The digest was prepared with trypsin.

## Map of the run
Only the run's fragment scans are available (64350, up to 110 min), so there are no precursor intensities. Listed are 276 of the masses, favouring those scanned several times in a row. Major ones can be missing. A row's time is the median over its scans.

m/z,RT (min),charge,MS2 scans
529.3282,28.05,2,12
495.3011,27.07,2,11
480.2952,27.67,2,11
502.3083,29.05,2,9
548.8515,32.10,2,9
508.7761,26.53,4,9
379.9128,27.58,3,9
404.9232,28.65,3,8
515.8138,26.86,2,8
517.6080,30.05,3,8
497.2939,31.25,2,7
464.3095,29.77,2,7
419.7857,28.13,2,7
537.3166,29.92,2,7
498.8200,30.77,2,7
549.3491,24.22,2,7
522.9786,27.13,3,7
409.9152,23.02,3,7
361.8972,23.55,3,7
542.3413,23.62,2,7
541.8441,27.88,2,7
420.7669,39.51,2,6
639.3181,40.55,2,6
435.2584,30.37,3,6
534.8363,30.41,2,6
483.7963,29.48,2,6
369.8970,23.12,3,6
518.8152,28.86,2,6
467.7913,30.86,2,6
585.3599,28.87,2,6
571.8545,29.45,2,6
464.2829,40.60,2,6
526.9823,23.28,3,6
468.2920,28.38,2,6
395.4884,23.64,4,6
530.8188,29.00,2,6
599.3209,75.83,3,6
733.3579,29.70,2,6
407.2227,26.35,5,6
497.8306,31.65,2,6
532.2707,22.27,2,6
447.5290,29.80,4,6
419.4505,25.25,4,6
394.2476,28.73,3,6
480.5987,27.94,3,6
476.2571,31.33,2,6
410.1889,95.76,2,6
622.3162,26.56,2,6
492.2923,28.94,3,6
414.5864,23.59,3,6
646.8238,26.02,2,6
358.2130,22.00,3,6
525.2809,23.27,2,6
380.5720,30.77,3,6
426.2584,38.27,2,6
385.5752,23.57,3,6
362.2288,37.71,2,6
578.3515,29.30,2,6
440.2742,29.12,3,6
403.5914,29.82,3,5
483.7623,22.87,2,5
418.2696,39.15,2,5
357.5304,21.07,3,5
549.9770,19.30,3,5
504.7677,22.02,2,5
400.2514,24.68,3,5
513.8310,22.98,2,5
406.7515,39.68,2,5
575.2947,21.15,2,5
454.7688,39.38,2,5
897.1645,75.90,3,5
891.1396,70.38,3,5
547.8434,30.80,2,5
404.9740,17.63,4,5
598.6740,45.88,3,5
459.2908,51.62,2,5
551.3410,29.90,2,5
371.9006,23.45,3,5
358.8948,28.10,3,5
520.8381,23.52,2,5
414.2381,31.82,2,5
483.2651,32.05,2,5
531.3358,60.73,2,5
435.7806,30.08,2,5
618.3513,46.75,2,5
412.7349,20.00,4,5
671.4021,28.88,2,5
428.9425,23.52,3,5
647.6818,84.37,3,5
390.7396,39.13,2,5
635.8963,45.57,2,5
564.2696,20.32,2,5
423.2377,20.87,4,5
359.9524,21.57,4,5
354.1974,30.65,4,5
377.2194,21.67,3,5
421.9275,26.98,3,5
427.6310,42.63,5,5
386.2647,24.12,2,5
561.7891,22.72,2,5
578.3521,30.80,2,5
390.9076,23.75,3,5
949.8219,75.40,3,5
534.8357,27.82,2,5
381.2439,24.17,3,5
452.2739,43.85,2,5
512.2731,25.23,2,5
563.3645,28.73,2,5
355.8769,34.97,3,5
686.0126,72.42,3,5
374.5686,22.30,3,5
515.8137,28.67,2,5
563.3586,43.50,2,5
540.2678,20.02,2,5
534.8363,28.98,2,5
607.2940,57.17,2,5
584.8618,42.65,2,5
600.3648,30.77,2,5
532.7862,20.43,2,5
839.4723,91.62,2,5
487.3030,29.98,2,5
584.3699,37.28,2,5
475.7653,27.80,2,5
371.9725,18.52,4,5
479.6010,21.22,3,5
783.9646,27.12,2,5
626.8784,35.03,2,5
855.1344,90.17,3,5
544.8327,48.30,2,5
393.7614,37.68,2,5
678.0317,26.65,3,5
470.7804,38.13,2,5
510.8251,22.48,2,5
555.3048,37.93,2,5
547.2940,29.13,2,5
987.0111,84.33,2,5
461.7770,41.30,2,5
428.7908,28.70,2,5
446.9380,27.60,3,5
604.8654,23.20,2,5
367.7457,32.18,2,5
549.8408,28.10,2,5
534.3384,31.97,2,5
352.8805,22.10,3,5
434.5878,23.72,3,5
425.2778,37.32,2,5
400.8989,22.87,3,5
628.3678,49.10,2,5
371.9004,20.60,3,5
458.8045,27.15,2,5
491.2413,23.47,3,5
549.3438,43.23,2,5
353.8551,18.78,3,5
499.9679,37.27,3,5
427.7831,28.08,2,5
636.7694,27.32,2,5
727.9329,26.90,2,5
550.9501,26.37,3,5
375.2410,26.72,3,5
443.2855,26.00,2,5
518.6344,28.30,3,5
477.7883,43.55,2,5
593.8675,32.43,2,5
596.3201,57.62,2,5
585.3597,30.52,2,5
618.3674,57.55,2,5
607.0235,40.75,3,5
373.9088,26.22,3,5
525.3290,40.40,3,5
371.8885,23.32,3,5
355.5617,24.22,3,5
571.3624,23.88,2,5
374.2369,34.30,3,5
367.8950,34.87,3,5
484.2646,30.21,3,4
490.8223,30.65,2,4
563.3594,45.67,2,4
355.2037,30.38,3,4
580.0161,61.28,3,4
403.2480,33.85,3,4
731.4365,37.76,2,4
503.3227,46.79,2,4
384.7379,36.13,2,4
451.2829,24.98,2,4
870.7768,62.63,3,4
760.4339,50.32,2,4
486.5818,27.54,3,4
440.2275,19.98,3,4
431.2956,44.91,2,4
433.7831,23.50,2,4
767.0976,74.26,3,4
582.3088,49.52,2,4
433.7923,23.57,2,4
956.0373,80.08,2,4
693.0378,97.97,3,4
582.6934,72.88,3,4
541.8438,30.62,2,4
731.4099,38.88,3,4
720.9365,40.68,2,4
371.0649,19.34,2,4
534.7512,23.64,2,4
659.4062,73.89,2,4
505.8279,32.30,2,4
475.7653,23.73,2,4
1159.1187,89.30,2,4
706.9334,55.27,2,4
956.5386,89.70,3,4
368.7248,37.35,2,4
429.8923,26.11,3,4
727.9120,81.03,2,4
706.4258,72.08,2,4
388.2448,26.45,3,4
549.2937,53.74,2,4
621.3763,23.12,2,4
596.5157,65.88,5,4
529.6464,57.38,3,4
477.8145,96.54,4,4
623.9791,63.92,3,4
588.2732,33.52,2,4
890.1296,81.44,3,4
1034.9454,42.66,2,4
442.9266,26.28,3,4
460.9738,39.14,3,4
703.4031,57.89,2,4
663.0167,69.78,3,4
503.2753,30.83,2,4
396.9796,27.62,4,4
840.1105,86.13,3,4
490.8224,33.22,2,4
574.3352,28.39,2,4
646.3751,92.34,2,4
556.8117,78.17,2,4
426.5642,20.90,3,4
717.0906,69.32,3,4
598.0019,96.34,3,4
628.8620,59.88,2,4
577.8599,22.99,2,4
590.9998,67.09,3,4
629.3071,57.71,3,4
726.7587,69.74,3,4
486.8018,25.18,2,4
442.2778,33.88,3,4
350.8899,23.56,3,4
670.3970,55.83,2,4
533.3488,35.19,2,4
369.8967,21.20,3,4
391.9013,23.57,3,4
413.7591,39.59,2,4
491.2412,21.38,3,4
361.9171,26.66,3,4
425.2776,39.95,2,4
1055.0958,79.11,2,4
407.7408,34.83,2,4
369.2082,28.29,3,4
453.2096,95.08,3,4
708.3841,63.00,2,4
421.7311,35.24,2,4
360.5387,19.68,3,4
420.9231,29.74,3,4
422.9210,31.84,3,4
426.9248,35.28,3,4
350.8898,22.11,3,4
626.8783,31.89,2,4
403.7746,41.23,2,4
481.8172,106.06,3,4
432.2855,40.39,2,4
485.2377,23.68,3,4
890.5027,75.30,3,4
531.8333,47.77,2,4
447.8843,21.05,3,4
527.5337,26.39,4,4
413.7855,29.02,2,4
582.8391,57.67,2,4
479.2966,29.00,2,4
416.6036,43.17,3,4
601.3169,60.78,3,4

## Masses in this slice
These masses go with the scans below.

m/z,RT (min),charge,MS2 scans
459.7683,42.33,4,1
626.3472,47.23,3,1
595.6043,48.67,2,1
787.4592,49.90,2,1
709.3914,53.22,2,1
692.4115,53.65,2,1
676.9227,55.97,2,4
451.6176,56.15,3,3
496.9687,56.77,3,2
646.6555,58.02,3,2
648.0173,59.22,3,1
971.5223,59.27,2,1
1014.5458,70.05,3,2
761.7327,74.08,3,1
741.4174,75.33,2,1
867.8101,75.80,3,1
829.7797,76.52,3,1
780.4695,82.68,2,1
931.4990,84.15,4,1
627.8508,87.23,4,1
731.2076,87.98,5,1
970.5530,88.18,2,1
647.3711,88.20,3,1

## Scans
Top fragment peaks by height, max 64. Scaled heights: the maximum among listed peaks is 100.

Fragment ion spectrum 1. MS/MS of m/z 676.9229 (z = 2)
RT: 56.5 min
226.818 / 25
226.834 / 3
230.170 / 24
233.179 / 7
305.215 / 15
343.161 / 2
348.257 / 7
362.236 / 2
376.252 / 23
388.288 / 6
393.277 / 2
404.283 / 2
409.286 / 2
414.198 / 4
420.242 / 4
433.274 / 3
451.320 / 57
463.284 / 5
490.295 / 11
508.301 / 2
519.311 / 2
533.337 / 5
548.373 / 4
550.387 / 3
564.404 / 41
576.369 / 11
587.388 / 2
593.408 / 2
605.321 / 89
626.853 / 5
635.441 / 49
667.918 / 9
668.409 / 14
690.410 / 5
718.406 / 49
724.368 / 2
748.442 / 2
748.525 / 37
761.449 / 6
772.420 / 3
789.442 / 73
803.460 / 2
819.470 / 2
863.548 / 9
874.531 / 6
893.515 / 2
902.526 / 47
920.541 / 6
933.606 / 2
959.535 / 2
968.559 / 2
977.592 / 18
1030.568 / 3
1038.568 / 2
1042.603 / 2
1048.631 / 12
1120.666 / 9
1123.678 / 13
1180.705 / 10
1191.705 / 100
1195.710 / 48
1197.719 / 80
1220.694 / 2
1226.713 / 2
Shortlist:
1. [+304.2071]-ANDIALK[+304.2071] 0.99
Fragment ions: 305.22 [intact tag], 343.16 [internal NDI], 348.26 [a1], 376.25 [b1], 414.20 [internal NDIA], 451.32 [y1], 490.30 [b2], 564.40 [y2], 605.32 [b3], 635.44 [y3], 667.92 [p-18(2+)], 668.41 [p-17(2+)], 690.41 [a4], 718.41 [b4], 748.53 [y4], 761.45 [a5], 772.42 [b5-17], 789.44 [b5], 863.55 [y5], 874.53 [a6], 902.53 [b6], 977.59 [y6]

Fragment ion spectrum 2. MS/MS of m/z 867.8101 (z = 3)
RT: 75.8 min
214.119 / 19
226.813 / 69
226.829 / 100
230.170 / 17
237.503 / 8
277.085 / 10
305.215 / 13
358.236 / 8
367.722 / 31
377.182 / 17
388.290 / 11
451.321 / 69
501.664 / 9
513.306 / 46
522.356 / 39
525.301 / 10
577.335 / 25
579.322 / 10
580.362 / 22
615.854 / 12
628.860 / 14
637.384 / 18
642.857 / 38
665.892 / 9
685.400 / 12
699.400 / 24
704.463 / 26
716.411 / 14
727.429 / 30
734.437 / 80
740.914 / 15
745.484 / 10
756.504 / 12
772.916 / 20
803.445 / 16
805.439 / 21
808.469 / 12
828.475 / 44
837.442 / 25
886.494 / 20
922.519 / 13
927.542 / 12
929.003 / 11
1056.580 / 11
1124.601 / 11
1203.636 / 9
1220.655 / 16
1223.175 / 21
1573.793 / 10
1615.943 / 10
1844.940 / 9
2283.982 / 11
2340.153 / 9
Shortlist:
1. [+304.2071]-RPVVPGDQMIM[+15.9949]EVTFEK[+304.2071] as its M+1 isotope 0.99
Fragment ions: 305.22 [intact tag], 451.32 [y1], 513.31 [b7(2+)], 577.34 [b8(2+)], 580.36 [y2], 642.86 [b9(2+)], 699.40 [b10(2+)], 727.43 [y3], 756.50 [b4], 772.92 [b11(2+)], 828.48 [y4], 837.44 [b12(2+)], 927.54 [y5], 1056.58 [y6], 1203.64 [y7]

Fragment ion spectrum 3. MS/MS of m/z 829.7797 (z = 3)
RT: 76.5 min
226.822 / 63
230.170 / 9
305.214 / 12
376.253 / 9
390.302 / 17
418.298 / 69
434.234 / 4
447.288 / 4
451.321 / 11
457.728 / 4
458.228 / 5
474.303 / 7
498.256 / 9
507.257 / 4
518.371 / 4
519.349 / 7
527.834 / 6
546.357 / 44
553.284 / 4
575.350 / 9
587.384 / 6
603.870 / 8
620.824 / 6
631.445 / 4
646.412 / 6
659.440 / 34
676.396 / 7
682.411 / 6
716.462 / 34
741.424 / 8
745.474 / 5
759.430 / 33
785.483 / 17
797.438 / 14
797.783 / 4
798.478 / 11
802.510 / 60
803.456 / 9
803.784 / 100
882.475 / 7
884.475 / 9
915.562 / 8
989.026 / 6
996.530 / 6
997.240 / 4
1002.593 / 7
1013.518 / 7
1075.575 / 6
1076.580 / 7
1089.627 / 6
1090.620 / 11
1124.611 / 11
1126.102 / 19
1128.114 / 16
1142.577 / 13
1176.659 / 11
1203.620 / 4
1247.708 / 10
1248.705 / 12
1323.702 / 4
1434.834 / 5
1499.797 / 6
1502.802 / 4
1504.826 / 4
Shortlist:
1. [+304.2071]-ITYDSEQVASSSSGALITVVR 0.99
Fragment ions: 305.21 [intact tag], 390.30 [a1], 418.30 [b1], 474.30 [y4], 519.35 [b2], 587.38 [y5], 682.41 [b3], 797.44 [b4], 884.48 [b5], 915.56 [y9], 1002.59 [y10], 1013.52 [b6], 1089.63 [y11], 1176.66 [y12], 1247.71 [y13], 1248.71 [y13+i]

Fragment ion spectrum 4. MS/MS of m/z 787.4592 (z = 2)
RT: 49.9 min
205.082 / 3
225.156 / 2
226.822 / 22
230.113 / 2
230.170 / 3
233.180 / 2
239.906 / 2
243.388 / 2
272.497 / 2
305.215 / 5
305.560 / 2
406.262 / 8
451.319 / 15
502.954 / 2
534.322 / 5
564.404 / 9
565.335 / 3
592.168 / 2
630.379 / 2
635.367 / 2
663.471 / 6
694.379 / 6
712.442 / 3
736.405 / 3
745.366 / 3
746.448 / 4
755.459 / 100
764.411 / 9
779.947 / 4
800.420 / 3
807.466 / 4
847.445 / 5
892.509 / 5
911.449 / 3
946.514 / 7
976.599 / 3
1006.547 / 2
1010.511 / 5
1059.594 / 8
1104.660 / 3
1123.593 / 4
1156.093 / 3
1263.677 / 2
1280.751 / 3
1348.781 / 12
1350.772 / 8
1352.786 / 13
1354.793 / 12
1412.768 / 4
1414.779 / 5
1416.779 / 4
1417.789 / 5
Shortlist:
1. [+304.2071]-TQTEM[+15.9949]VLK[+304.2071] 0.99
Fragment ions: 305.22 [intact tag], 406.26 [b1], 451.32 [y1], 534.32 [b2], 564.40 [y2], 635.37 [b3], 663.47 [y3], 755.46 [p-64(2+)], 764.41 [b4], 847.45 [b5-64], 911.45 [b5], 946.51 [b6-64], 976.60 [y6-64], 1010.51 [b6], 1059.59 [b7-64], 1104.66 [y7-64], 1123.59 [b7]

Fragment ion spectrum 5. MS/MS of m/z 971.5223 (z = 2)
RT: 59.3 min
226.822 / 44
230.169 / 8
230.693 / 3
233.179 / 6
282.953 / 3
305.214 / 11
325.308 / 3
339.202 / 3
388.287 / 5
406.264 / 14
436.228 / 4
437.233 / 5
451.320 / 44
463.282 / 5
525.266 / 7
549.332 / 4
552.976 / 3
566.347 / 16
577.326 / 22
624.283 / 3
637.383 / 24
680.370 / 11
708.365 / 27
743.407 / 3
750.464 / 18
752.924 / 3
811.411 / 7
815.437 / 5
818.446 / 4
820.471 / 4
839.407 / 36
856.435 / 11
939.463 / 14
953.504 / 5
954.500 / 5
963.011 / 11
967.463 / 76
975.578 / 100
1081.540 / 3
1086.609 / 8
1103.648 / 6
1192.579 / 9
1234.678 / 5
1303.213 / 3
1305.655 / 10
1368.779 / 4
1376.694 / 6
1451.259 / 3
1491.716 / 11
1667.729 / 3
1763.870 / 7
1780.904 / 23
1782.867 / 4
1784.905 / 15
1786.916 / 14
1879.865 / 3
Shortlist:
1. [+304.2071]-TGNMMQPQLADK[+304.2071] 0.99
Fragment ions: 305.21 [intact tag], 339.20 [internal PQL], 406.26 [b1], 451.32 [y1], 463.28 [b2], 525.27 [internal PQLAD], 549.33 [a3], 566.35 [y2], 577.33 [b3], 637.38 [y3], 680.37 [a4], 708.37 [b4], 750.46 [y4], 811.41 [a5], 839.41 [b5], 963.01 [p-17(2+)], 967.46 [b6], 975.58 [y6], 1086.61 [y7-17], 1103.65 [y7], 1192.58 [b8], 1234.68 [y8], 1305.66 [b9], 1376.69 [b10], 1491.72 [b11]

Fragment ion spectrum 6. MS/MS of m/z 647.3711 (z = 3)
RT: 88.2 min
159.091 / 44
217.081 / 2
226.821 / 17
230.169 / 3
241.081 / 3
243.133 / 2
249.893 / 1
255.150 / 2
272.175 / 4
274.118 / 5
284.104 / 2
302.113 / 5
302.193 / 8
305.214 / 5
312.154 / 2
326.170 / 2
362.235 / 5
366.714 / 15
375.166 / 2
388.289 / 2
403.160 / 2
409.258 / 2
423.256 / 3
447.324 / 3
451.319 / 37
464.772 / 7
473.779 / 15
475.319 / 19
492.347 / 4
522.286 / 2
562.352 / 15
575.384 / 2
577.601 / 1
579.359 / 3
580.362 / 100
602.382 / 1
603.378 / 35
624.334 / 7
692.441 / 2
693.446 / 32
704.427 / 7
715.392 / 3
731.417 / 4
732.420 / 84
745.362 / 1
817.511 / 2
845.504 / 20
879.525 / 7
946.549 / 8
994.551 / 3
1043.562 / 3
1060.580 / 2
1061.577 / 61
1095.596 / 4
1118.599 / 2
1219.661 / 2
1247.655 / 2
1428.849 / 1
Shortlist:
1. [+304.2071]-GLQEITDWIEK[+304.2071] 0.99
Fragment ions: 159.09 [imm(W)], 217.08 [internal TD], 243.13 [internal EI], 274.12 [internal DW-28], 302.11 [internal DW], 305.21 [intact tag], 362.24 [b1], 403.16 [internal TDW], 447.32 [a2], 451.32 [y1], 475.32 [b2], 562.35 [y2-18], 575.38 [a3], 580.36 [y2], 603.38 [b3], 693.45 [y3], 704.43 [a4], 715.39 [b4-17], 732.42 [b4], 817.51 [a5], 845.50 [b5], 879.53 [y4], 946.55 [b6], 994.55 [y5], 1043.56 [b7-18], 1061.58 [b7], 1095.60 [y6], 1219.66 [a8], 1247.66 [b8]

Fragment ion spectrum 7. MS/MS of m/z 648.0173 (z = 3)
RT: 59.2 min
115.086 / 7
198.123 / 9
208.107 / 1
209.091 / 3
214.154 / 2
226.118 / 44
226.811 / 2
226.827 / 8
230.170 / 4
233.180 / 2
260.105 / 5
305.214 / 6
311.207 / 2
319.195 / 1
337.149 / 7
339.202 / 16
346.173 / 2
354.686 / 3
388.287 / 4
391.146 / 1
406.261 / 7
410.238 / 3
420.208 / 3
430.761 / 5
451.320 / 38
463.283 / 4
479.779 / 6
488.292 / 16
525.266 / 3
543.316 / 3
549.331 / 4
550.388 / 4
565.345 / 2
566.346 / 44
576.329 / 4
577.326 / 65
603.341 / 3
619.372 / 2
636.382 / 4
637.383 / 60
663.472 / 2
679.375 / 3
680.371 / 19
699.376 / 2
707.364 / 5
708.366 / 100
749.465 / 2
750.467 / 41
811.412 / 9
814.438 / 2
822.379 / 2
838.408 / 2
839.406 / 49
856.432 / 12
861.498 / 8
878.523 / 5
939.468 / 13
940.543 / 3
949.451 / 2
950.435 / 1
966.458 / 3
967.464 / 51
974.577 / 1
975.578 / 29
Same neutral mass as scan 5, in a different charge state and at about the same time. Recurring here: scan 5's b4, b5, b6, y1, y2, y3, y4 and y6.
Shortlist:
1. [+304.2071]-TGNMMQPQLADK[+304.2071] 0.99
Fragment ions: 198.12 [internal QP-28], 226.12 [internal QP], 260.11 [internal MQ], 305.21 [intact tag], 319.20 [y3(2+)], 339.20 [internal PQL], 391.15 [internal MMQ], 406.26 [b1], 410.24 [internal PQLA], 430.76 [y5-18(2+)], 451.32 [y1], 463.28 [b2], 479.78 [y6-17(2+)], 488.29 [y6(2+)], 525.27 [internal PQLAD], 543.32 [y7-18(2+)], 549.33 [a3], 566.35 [y2], 577.33 [b3], 619.37 [y3-18], 637.38 [y3], 680.37 [a4], 708.37 [b4], 750.47 [y4], 811.41 [a5], 822.38 [b5-17], 839.41 [b5], 861.50 [y5-17], 878.52 [y5], 939.47 [a6], 949.45 [b6-18], 950.44 [b6-17], 967.46 [b6], 975.58 [y6]

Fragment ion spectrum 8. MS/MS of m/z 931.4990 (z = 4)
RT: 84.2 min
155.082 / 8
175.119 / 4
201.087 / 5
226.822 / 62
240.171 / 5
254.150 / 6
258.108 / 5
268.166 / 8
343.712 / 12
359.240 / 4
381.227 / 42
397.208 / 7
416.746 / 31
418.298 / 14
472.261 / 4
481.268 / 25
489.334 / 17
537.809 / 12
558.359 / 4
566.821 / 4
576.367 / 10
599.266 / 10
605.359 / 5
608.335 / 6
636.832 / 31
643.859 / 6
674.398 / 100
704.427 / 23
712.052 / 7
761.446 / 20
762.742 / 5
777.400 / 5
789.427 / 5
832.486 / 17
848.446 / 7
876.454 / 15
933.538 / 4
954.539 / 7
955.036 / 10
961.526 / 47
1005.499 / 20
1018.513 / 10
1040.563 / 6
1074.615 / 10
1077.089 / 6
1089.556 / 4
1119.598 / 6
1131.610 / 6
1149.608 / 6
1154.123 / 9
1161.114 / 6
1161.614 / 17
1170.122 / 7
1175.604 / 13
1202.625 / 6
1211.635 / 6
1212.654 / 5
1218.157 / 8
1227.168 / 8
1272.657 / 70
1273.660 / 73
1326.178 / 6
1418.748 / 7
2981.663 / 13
Shortlist:
1. [+304.2071]-LASQGAELGTANGK[+304.2071]GDASTLPGIESDPFAALR 0.99
Fragment ions: 155.08 [internal PG], 175.12 [y1], 201.09 [internal AE], 258.11 [internal GAE], 268.17 [internal LPG], 359.24 [y3], 397.21 [internal PGIE], 418.30 [b1], 489.33 [b2], 558.36 [b3-18], 576.37 [b3], 599.27 [internal PGIESD], 605.36 [internal K[+304.2071]GD], 636.83 [y12(2+)], 674.40 [y6], 704.43 [b4], 761.45 [b5], 789.43 [y7], 832.49 [b6], 876.45 [y8], 933.54 [a7], 961.53 [b7], 1005.50 [y9], 1074.62 [b8], 1161.11 [b19-17(2+)], 1175.60 [y11], 1272.66 [y12], 1273.66 [y12+i]

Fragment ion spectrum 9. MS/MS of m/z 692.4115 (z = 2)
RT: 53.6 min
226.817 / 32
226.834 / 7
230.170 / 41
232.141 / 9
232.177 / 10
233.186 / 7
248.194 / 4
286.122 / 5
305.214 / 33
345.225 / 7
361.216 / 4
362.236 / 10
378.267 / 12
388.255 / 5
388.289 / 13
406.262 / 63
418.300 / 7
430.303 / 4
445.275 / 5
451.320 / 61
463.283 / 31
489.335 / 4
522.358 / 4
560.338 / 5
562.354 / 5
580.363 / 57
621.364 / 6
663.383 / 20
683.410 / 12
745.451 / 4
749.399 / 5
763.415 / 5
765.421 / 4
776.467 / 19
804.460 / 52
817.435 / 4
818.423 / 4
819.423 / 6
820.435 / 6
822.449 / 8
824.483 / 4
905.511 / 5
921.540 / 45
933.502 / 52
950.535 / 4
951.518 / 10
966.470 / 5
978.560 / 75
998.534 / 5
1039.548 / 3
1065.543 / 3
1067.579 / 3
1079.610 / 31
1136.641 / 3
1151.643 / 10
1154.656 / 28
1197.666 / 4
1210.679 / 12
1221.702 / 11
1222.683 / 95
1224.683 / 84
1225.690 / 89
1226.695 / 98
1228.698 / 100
Shortlist:
1. [+304.2071]-TGPMIEK[+304.2071] 0.99
Fragment ions: 286.12 [internal GPM], 305.21 [intact tag], 378.27 [a1], 406.26 [b1], 445.28 [b2-18], 451.32 [y1], 463.28 [b2], 560.34 [b3], 562.35 [y2-18], 580.36 [y2], 683.41 [p-18(2+)], 776.47 [a5], 804.46 [b5], 824.48 [y4], 905.51 [a6], 921.54 [y5], 933.50 [b6], 978.56 [y6]

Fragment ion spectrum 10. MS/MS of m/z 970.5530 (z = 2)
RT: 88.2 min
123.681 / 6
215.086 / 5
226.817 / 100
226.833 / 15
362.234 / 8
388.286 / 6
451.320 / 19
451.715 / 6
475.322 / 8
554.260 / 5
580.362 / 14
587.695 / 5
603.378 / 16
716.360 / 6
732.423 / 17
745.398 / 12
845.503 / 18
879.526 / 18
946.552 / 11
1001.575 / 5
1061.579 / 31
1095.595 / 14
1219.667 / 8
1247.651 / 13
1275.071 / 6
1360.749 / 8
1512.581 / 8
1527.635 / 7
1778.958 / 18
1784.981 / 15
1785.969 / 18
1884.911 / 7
The same neutral mass as scan 6, in a different charge state and at about the same time. Recurring here: that scan's b5, b6, b7, b8, y1, y2, y4 and y6.
Shortlist:
1. [+304.2071]-GLQEITDWIEK[+304.2071] 0.99
Fragment ions: 362.23 [b1], 451.32 [y1], 475.32 [b2], 580.36 [y2], 603.38 [b3], 732.42 [b4], 845.50 [b5], 879.53 [y4], 946.55 [b6], 1061.58 [b7], 1095.60 [y6], 1219.67 [a8], 1247.65 [b8], 1360.75 [b9]

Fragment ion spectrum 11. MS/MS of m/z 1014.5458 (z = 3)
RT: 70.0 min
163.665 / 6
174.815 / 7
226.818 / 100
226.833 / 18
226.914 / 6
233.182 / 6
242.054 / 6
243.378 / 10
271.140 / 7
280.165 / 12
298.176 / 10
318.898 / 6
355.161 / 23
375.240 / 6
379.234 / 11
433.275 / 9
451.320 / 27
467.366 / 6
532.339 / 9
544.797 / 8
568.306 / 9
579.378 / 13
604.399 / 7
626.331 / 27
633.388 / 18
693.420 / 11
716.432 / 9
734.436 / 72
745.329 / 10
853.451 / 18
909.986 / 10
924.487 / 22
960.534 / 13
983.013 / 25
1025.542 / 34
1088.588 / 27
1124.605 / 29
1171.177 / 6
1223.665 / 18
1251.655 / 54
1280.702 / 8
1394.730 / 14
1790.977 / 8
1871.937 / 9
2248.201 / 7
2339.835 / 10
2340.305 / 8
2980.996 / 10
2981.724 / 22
Shortlist:
1. [+304.2071]-QVTTPEQYPLSVNGVVTAC[+57.0215]NQK[+304.2071] 0.99
Fragment ions: 271.14 [internal VNG], 280.17 [internal PLS-18], 298.18 [internal PLS], 355.16 [internal PEQ], 433.28 [b1], 451.32 [y1], 532.34 [b2], 568.31 [internal PLSVNG], 579.38 [y2], 633.39 [b3], 693.42 [y3], 716.43 [b4-18], 734.44 [b4], 853.45 [y4], 924.49 [y5], 960.53 [b6], 1025.54 [y6], 1088.59 [b7], 1124.61 [y7], 1223.67 [y8], 1251.66 [b8], 1280.70 [y9], 1394.73 [y10], 1790.98 [y14]

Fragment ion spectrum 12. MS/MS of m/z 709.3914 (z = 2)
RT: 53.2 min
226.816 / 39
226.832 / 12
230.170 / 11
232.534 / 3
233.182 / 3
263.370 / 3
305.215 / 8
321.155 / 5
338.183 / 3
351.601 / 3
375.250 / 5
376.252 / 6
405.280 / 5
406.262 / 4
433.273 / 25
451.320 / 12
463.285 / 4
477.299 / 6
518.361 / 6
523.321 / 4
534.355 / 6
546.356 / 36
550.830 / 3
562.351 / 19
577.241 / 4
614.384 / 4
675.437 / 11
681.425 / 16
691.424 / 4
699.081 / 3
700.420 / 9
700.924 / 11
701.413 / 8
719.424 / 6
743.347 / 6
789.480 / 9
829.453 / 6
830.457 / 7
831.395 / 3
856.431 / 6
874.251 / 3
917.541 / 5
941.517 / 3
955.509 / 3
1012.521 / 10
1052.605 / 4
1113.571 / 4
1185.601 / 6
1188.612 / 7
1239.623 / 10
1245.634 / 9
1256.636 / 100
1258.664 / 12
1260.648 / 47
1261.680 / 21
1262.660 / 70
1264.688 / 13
Shortlist:
1. [+304.2071]-TGVINQYYR 0.90
Fragment ions: 305.22 [intact tag], 321.16 [y2-17], 338.18 [y2], 406.26 [b1], 463.29 [b2], 534.36 [a3], 562.35 [b3], 675.44 [b4], 743.35 [y5], 789.48 [b5], 856.43 [y6], 917.54 [b6], 955.51 [y7], 1012.52 [y8]

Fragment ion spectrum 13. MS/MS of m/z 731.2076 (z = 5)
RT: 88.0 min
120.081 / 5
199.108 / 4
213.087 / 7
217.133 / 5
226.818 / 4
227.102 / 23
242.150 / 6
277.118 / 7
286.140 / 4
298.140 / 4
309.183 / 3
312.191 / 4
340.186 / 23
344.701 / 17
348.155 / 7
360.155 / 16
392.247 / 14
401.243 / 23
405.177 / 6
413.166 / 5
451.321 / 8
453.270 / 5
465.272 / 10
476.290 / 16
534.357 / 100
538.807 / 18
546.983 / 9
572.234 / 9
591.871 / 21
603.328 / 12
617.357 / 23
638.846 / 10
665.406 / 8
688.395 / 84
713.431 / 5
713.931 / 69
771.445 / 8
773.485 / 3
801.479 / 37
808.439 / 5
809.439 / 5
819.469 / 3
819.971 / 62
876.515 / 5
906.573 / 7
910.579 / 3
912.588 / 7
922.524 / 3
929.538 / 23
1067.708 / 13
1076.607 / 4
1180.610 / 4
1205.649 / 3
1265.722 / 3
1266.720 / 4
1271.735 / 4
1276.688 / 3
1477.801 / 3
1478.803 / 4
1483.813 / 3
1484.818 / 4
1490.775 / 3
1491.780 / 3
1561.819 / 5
Shortlist:
1. [+304.2071]-SPAGAIQFEAVDAPEIIPDPFDPSK[+304.2071]K[+304.2071] 0.99
Fragment ions: 120.08 [imm(F)], 199.11 [internal PE-28], 213.09 [internal PD], 227.10 [internal PE], 242.15 [internal IQ], 277.12 [internal FE], 286.14 [internal AVD], 298.14 [internal APE], 340.19 [internal PEI], 348.16 [internal FEA], 360.16 [internal DPF], 392.25 [b1], 405.18 [internal QFE], 413.17 [internal DAPE], 451.32 [y1], 453.27 [internal PEII], 476.29 [y7(3+)], 534.36 [y4(2+)], 546.98 [y9(3+)], 572.23 [internal PDPFD], 591.87 [y5(2+)], 617.36 [b4], 665.41 [y6(2+)], 688.40 [b5], 713.93 [y7(2+)], 771.45 [y8(2+)], 773.49 [a6], 801.48 [b6], 819.97 [y9(2+)], 876.52 [y10(2+)], 929.54 [b7], 1067.71 [y4], 1076.61 [b8], 1205.65 [b9], 1276.69 [b10], 1490.78 [b12], 1491.78 [b12+i], 1561.82 [b13]

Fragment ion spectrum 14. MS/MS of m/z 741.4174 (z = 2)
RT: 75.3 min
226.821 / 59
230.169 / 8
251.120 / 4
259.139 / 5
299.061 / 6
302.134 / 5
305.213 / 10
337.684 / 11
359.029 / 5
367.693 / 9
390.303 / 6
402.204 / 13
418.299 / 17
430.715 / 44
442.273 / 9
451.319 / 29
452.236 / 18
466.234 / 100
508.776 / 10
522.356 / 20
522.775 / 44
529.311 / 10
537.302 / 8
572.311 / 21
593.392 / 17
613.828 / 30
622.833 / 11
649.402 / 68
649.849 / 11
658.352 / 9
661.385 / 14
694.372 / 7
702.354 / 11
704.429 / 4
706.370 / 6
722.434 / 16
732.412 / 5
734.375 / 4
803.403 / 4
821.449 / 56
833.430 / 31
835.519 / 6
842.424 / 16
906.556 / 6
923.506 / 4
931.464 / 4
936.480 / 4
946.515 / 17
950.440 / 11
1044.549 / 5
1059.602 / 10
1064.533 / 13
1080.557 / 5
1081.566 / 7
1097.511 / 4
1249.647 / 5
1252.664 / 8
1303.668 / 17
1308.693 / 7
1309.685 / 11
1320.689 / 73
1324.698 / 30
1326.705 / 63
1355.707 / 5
Shortlist:
1. [+304.2071]-LQDGDLLFTR 0.99
Fragment ions: 259.14 [y2-17], 305.21 [intact tag], 390.30 [a1], 418.30 [b1], 649.40 [y5], 661.39 [b3], 732.41 [p-18(2+)], 821.45 [y7], 833.43 [b5], 936.48 [y8], 946.52 [b6], 1059.60 [b7], 1064.53 [y9]
Looks chimeric with: [+304.2071]-TMHEGALVTAAIEAAK[+304.2071], charge 3, m/z 741.09; its peaks: 451.32 [y1], 522.36 [y2], 537.30 [b2], 593.39 [y3], 722.43 [y4], 803.40 [b4], 835.52 [y5], 906.56 [y6], 931.46 [b6], 1044.55 [b7]

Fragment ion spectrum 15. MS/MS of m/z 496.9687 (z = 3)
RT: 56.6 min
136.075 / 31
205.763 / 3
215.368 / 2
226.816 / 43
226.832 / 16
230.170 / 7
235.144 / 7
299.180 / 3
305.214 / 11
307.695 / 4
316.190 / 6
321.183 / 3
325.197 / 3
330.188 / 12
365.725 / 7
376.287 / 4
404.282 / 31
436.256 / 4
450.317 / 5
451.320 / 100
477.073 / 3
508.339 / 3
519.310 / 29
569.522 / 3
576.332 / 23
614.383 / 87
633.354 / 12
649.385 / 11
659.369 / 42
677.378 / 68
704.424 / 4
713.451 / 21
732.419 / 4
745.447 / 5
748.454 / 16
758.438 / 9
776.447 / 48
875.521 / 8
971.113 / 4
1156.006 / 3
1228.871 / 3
Shortlist:
1. [+304.2071]-VN[+0.9840]GTVVYK[+304.2071] 0.99
Fragment ions: 136.08 [imm(Y)], 299.18 [y2-17(2+)], 305.21 [intact tag], 307.70 [y2(2+)], 376.29 [a1], 404.28 [b1], 451.32 [y1], 519.31 [b2], 576.33 [b3], 614.38 [y2], 649.39 [a4], 659.37 [b4-18], 677.38 [b4], 713.45 [y3], 748.45 [a5], 758.44 [b5-18], 776.45 [b5], 875.52 [b6]

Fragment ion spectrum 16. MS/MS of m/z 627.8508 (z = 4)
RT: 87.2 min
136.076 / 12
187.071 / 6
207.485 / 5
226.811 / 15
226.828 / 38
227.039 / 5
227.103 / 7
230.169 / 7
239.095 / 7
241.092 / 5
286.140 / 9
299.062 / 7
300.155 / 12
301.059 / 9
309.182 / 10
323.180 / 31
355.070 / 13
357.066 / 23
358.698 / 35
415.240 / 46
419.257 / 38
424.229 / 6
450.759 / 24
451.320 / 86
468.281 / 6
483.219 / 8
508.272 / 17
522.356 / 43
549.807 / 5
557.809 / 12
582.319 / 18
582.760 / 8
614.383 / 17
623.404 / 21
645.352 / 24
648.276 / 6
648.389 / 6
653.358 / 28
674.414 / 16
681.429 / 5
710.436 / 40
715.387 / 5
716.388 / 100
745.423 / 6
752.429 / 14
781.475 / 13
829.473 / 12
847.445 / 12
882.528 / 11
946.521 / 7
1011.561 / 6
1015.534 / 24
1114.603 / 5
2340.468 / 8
Shortlist:
1. [+304.2071]-NPEAIADVIAAGAETASTAK[+304.2071] 0.99
Fragment ions: 187.07 [internal AD], 227.10 [internal PE], 286.14 [internal ADV], 300.16 [internal IAD], 419.26 [b1], 451.32 [y1], 522.36 [y2], 623.40 [y3], 645.35 [b3], 710.44 [y4], 716.39 [b4], 781.48 [y5], 829.47 [b5], 882.53 [y6], 1011.56 [y7], 1015.53 [b7], 1114.60 [b8]

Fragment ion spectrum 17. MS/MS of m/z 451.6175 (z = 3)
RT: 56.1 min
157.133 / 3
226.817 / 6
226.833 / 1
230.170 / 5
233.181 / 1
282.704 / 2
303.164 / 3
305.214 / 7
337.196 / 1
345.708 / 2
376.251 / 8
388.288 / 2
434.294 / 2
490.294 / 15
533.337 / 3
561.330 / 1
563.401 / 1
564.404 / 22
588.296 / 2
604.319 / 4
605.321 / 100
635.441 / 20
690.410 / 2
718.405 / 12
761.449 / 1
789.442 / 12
The same neutral mass as scan 1, in a different charge state and at about the same time. The peaks in common include scan 1's b1, b2, b3, b4, b5, y2 and y3.
Shortlist:
1. [+304.2071]-ANDIALK[+304.2071] 0.98
Fragment ions: 282.70 [y2(2+)], 305.21 [intact tag], 376.25 [b1], 434.29 [y1-17], 490.29 [b2], 564.40 [y2], 588.30 [b3-17], 605.32 [b3], 635.44 [y3], 690.41 [a4], 718.41 [b4], 761.45 [a5], 789.44 [b5]

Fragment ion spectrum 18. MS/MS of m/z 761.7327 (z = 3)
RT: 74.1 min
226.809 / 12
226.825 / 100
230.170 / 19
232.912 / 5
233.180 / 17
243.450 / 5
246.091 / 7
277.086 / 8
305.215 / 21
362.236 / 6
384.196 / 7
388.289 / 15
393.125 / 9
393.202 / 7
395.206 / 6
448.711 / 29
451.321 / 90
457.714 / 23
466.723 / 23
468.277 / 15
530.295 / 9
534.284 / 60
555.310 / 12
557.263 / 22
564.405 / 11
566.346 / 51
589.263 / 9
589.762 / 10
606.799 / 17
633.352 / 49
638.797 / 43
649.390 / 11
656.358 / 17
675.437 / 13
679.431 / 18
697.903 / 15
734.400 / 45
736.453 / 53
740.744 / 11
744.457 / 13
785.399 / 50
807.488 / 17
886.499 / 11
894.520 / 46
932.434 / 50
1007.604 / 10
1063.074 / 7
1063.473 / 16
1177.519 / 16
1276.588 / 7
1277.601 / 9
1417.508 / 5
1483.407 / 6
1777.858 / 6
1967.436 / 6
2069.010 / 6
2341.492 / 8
Shortlist:
1. [+304.2071]-YSTEM[+15.9949]MNVISAGLDK[+304.2071] 0.99
Fragment ions: 305.22 [intact tag], 393.13 [internal M[+15.9949]MN], 451.32 [y1], 468.28 [b1], 555.31 [b2], 566.35 [y2], 656.36 [b3], 679.43 [y3], 736.45 [y4], 785.40 [b4], 807.49 [y5], 894.52 [y6], 932.43 [b5], 1007.60 [y7], 1063.47 [b6], 1177.52 [b7], 1276.59 [b8], 1277.60 [b8+i]

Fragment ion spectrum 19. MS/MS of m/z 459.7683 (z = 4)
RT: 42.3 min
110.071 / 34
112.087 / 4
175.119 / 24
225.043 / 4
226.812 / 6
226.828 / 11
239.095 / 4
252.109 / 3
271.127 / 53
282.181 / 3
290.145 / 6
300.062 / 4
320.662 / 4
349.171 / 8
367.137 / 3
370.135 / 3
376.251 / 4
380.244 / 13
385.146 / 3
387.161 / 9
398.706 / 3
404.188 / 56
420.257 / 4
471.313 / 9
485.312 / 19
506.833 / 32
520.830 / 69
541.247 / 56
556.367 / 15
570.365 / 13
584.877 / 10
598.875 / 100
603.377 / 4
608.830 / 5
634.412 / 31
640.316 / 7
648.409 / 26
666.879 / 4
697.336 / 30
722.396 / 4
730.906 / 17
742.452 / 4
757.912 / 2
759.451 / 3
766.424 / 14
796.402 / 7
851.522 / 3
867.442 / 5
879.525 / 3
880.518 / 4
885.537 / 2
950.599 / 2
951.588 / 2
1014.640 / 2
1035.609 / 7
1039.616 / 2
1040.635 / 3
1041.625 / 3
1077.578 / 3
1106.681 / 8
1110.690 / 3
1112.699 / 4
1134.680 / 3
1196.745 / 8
Shortlist:
1. [+304.2071]-AQVRPLAVGVHNDR 0.99
Fragment ions: 110.07 [imm(H)], 112.09 [imm(R-17)], 175.12 [y1], 252.11 [internal HN], 271.13 [y4(2+)], 282.18 [internal PLA], 290.15 [y2], 320.66 [y5(2+)], 349.17 [y6(2+)], 367.14 [internal HND], 376.25 [b1], 380.24 [b4(2+)], 387.16 [y3-17], 398.71 [y7(2+)], 404.19 [y3], 420.26 [b5-17(2+)], 485.31 [b6(2+)], 520.83 [b7(2+)], 541.25 [y4], 570.37 [b8(2+)], 598.88 [b9(2+)], 603.38 [b3], 608.83 [y11-17(2+)], 640.32 [y5], 648.41 [b10(2+)], 666.88 [y12(2+)], 697.34 [y6], 722.40 [y13-17(2+)], 730.91 [y13(2+)], 742.45 [b4-17], 796.40 [y7], 867.44 [y8], 1077.58 [y10], 1196.75 [b9]

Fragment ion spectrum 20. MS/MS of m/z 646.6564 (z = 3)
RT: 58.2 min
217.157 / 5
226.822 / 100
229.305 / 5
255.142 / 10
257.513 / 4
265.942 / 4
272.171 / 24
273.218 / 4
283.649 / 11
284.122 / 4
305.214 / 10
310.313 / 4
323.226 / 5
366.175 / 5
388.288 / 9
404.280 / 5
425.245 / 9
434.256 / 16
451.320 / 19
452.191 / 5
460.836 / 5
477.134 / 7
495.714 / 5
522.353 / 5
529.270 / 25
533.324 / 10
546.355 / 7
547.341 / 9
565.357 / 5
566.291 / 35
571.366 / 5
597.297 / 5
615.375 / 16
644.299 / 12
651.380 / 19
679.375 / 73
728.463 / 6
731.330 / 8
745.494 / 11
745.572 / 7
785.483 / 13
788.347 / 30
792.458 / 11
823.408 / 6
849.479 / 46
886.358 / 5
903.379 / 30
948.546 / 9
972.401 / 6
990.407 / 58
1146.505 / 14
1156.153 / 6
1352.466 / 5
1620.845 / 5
Shortlist:
1. [+304.2071]-M[+15.9949]GGLLGVSN[+0.9840]GSDQEPR 0.99
Fragment ions: 255.14 [y2-17], 272.17 [y2], 305.21 [intact tag], 452.19 [y8(2+)], 495.71 [y9(2+)], 529.27 [y4], 566.29 [b3], 615.38 [b4-64], 644.30 [y5], 651.38 [a4], 679.38 [b4], 728.46 [b5-64], 731.33 [y6], 785.48 [b6-64], 788.35 [y7], 792.46 [b5], 849.48 [b6], 886.36 [y8-17], 903.38 [y8], 948.55 [b7], 972.40 [y9-18], 990.41 [y9], 1146.51 [y11]

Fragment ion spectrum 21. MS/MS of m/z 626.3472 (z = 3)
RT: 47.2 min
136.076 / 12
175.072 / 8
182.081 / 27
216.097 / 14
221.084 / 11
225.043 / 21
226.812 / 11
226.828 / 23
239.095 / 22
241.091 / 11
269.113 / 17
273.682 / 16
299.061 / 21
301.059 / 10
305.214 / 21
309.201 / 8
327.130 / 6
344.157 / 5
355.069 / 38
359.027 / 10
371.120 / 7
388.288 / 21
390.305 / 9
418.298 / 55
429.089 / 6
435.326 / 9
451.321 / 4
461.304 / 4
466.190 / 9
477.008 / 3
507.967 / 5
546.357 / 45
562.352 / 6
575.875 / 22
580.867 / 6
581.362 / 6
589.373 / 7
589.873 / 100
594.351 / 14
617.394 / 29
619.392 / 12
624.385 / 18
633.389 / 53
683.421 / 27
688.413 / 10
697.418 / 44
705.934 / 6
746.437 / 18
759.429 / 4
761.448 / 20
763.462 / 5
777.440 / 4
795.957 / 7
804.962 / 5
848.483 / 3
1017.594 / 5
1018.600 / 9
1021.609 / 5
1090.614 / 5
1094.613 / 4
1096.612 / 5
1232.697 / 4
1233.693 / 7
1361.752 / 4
Shortlist:
1. [+304.2071]-IQAEK[+304.2071]SQQSSY 0.99
Fragment ions: 136.08 [imm(Y)], 175.07 [internal SS], 182.08 [y1], 216.10 [internal SQ], 269.11 [y2], 305.21 [intact tag], 344.16 [internal SQQ], 390.31 [a1], 418.30 [b1], 466.19 [y4-18], 546.36 [b2], 562.35 [internal EK[+304.2071]], 580.87 [b5-18(2+)], 581.36 [b5-17(2+)], 589.87 [b5(2+)], 617.39 [b3], 624.39 [b6-18(2+)], 633.39 [b6(2+)], 688.41 [b7-18(2+)], 697.42 [b7(2+)], 746.44 [b4], 761.45 [b8(2+)], 777.44 [internal EK[+304.2071]SQ], 795.96 [b9-18(2+)], 804.96 [b9(2+)], 848.48 [b10(2+)]

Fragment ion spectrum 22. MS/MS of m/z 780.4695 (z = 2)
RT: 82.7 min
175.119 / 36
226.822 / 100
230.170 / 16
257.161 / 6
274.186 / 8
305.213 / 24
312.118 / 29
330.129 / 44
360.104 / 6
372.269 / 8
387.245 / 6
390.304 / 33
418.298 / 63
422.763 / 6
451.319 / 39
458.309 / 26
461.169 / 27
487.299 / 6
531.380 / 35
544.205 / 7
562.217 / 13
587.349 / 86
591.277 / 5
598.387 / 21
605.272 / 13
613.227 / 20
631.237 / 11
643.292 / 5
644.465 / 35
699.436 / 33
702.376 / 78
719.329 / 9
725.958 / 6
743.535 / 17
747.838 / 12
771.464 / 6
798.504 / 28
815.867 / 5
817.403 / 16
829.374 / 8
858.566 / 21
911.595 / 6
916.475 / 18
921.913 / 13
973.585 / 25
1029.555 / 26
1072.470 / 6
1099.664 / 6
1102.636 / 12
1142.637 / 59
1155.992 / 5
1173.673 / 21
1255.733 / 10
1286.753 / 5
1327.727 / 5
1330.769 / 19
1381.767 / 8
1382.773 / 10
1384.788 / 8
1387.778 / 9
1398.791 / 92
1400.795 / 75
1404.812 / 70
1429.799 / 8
Shortlist:
1. [+304.2071]-ILIVDDEALVR 0.99
Fragment ions: 175.12 [y1], 257.16 [y2-17], 274.19 [y2], 305.21 [intact tag], 330.13 [internal VDD], 360.10 [internal DDE], 390.30 [a1], 418.30 [b1], 458.31 [y4], 531.38 [b2], 587.35 [y5], 644.47 [b3], 702.38 [y6], 743.54 [b4], 771.46 [p-18(2+)], 817.40 [y7], 858.57 [b5], 916.48 [y8], 973.59 [b6], 1029.56 [y9], 1102.64 [b7], 1142.64 [y10], 1173.67 [b8], 1286.75 [b9]

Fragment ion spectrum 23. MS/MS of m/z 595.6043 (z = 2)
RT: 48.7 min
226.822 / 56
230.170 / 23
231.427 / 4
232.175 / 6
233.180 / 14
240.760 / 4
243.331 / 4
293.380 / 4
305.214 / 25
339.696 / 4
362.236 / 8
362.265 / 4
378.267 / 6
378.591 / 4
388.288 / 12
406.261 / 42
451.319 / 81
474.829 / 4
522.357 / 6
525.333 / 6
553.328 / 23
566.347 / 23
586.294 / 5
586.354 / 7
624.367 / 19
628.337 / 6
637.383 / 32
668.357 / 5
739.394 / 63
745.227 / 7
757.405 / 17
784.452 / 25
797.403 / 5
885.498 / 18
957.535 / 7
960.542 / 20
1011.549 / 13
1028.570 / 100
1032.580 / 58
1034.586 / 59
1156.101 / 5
Shortlist: unknown

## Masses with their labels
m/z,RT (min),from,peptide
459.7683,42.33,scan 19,[+304.2071]-AQVRPLAVGVHNDR
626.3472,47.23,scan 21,[+304.2071]-IQAEK[+304.2071]SQQSSY
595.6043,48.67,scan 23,unlabelled
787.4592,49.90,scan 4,[+304.2071]-TQTEM[+15.9949]VLK[+304.2071]
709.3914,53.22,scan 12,[+304.2071]-TGVINQYYR
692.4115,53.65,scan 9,[+304.2071]-TGPMIEK[+304.2071]
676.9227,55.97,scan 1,[+304.2071]-ANDIALK[+304.2071]
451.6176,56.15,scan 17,[+304.2071]-ANDIALK[+304.2071]
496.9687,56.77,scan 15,[+304.2071]-VN[+0.9840]GTVVYK[+304.2071]
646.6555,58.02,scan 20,[+304.2071]-M[+15.9949]GGLLGVSN[+0.9840]GSDQEPR
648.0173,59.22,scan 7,[+304.2071]-TGNMMQPQLADK[+304.2071]
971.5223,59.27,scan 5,[+304.2071]-TGNMMQPQLADK[+304.2071]
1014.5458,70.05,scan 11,[+304.2071]-QVTTPEQYPLSVNGVVTAC[+57.0215]NQK[+304.2071]
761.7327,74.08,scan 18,[+304.2071]-YSTEM[+15.9949]MNVISAGLDK[+304.2071]
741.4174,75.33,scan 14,[+304.2071]-LQDGDLLFTR
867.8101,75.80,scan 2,[+304.2071]-RPVVPGDQMIM[+15.9949]EVTFEK[+304.2071] as its M+1 isotope
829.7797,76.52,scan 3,[+304.2071]-ITYDSEQVASSSSGALITVVR
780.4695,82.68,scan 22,[+304.2071]-ILIVDDEALVR
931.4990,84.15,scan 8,[+304.2071]-LASQGAELGTANGK[+304.2071]GDASTLPGIESDPFAALR
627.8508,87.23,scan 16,[+304.2071]-NPEAIADVIAAGAETASTAK[+304.2071]
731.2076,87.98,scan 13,[+304.2071]-SPAGAIQFEAVDAPEIIPDPFDPSK[+304.2071]K[+304.2071]
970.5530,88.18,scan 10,[+304.2071]-GLQEITDWIEK[+304.2071]
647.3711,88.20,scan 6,[+304.2071]-GLQEITDWIEK[+304.2071]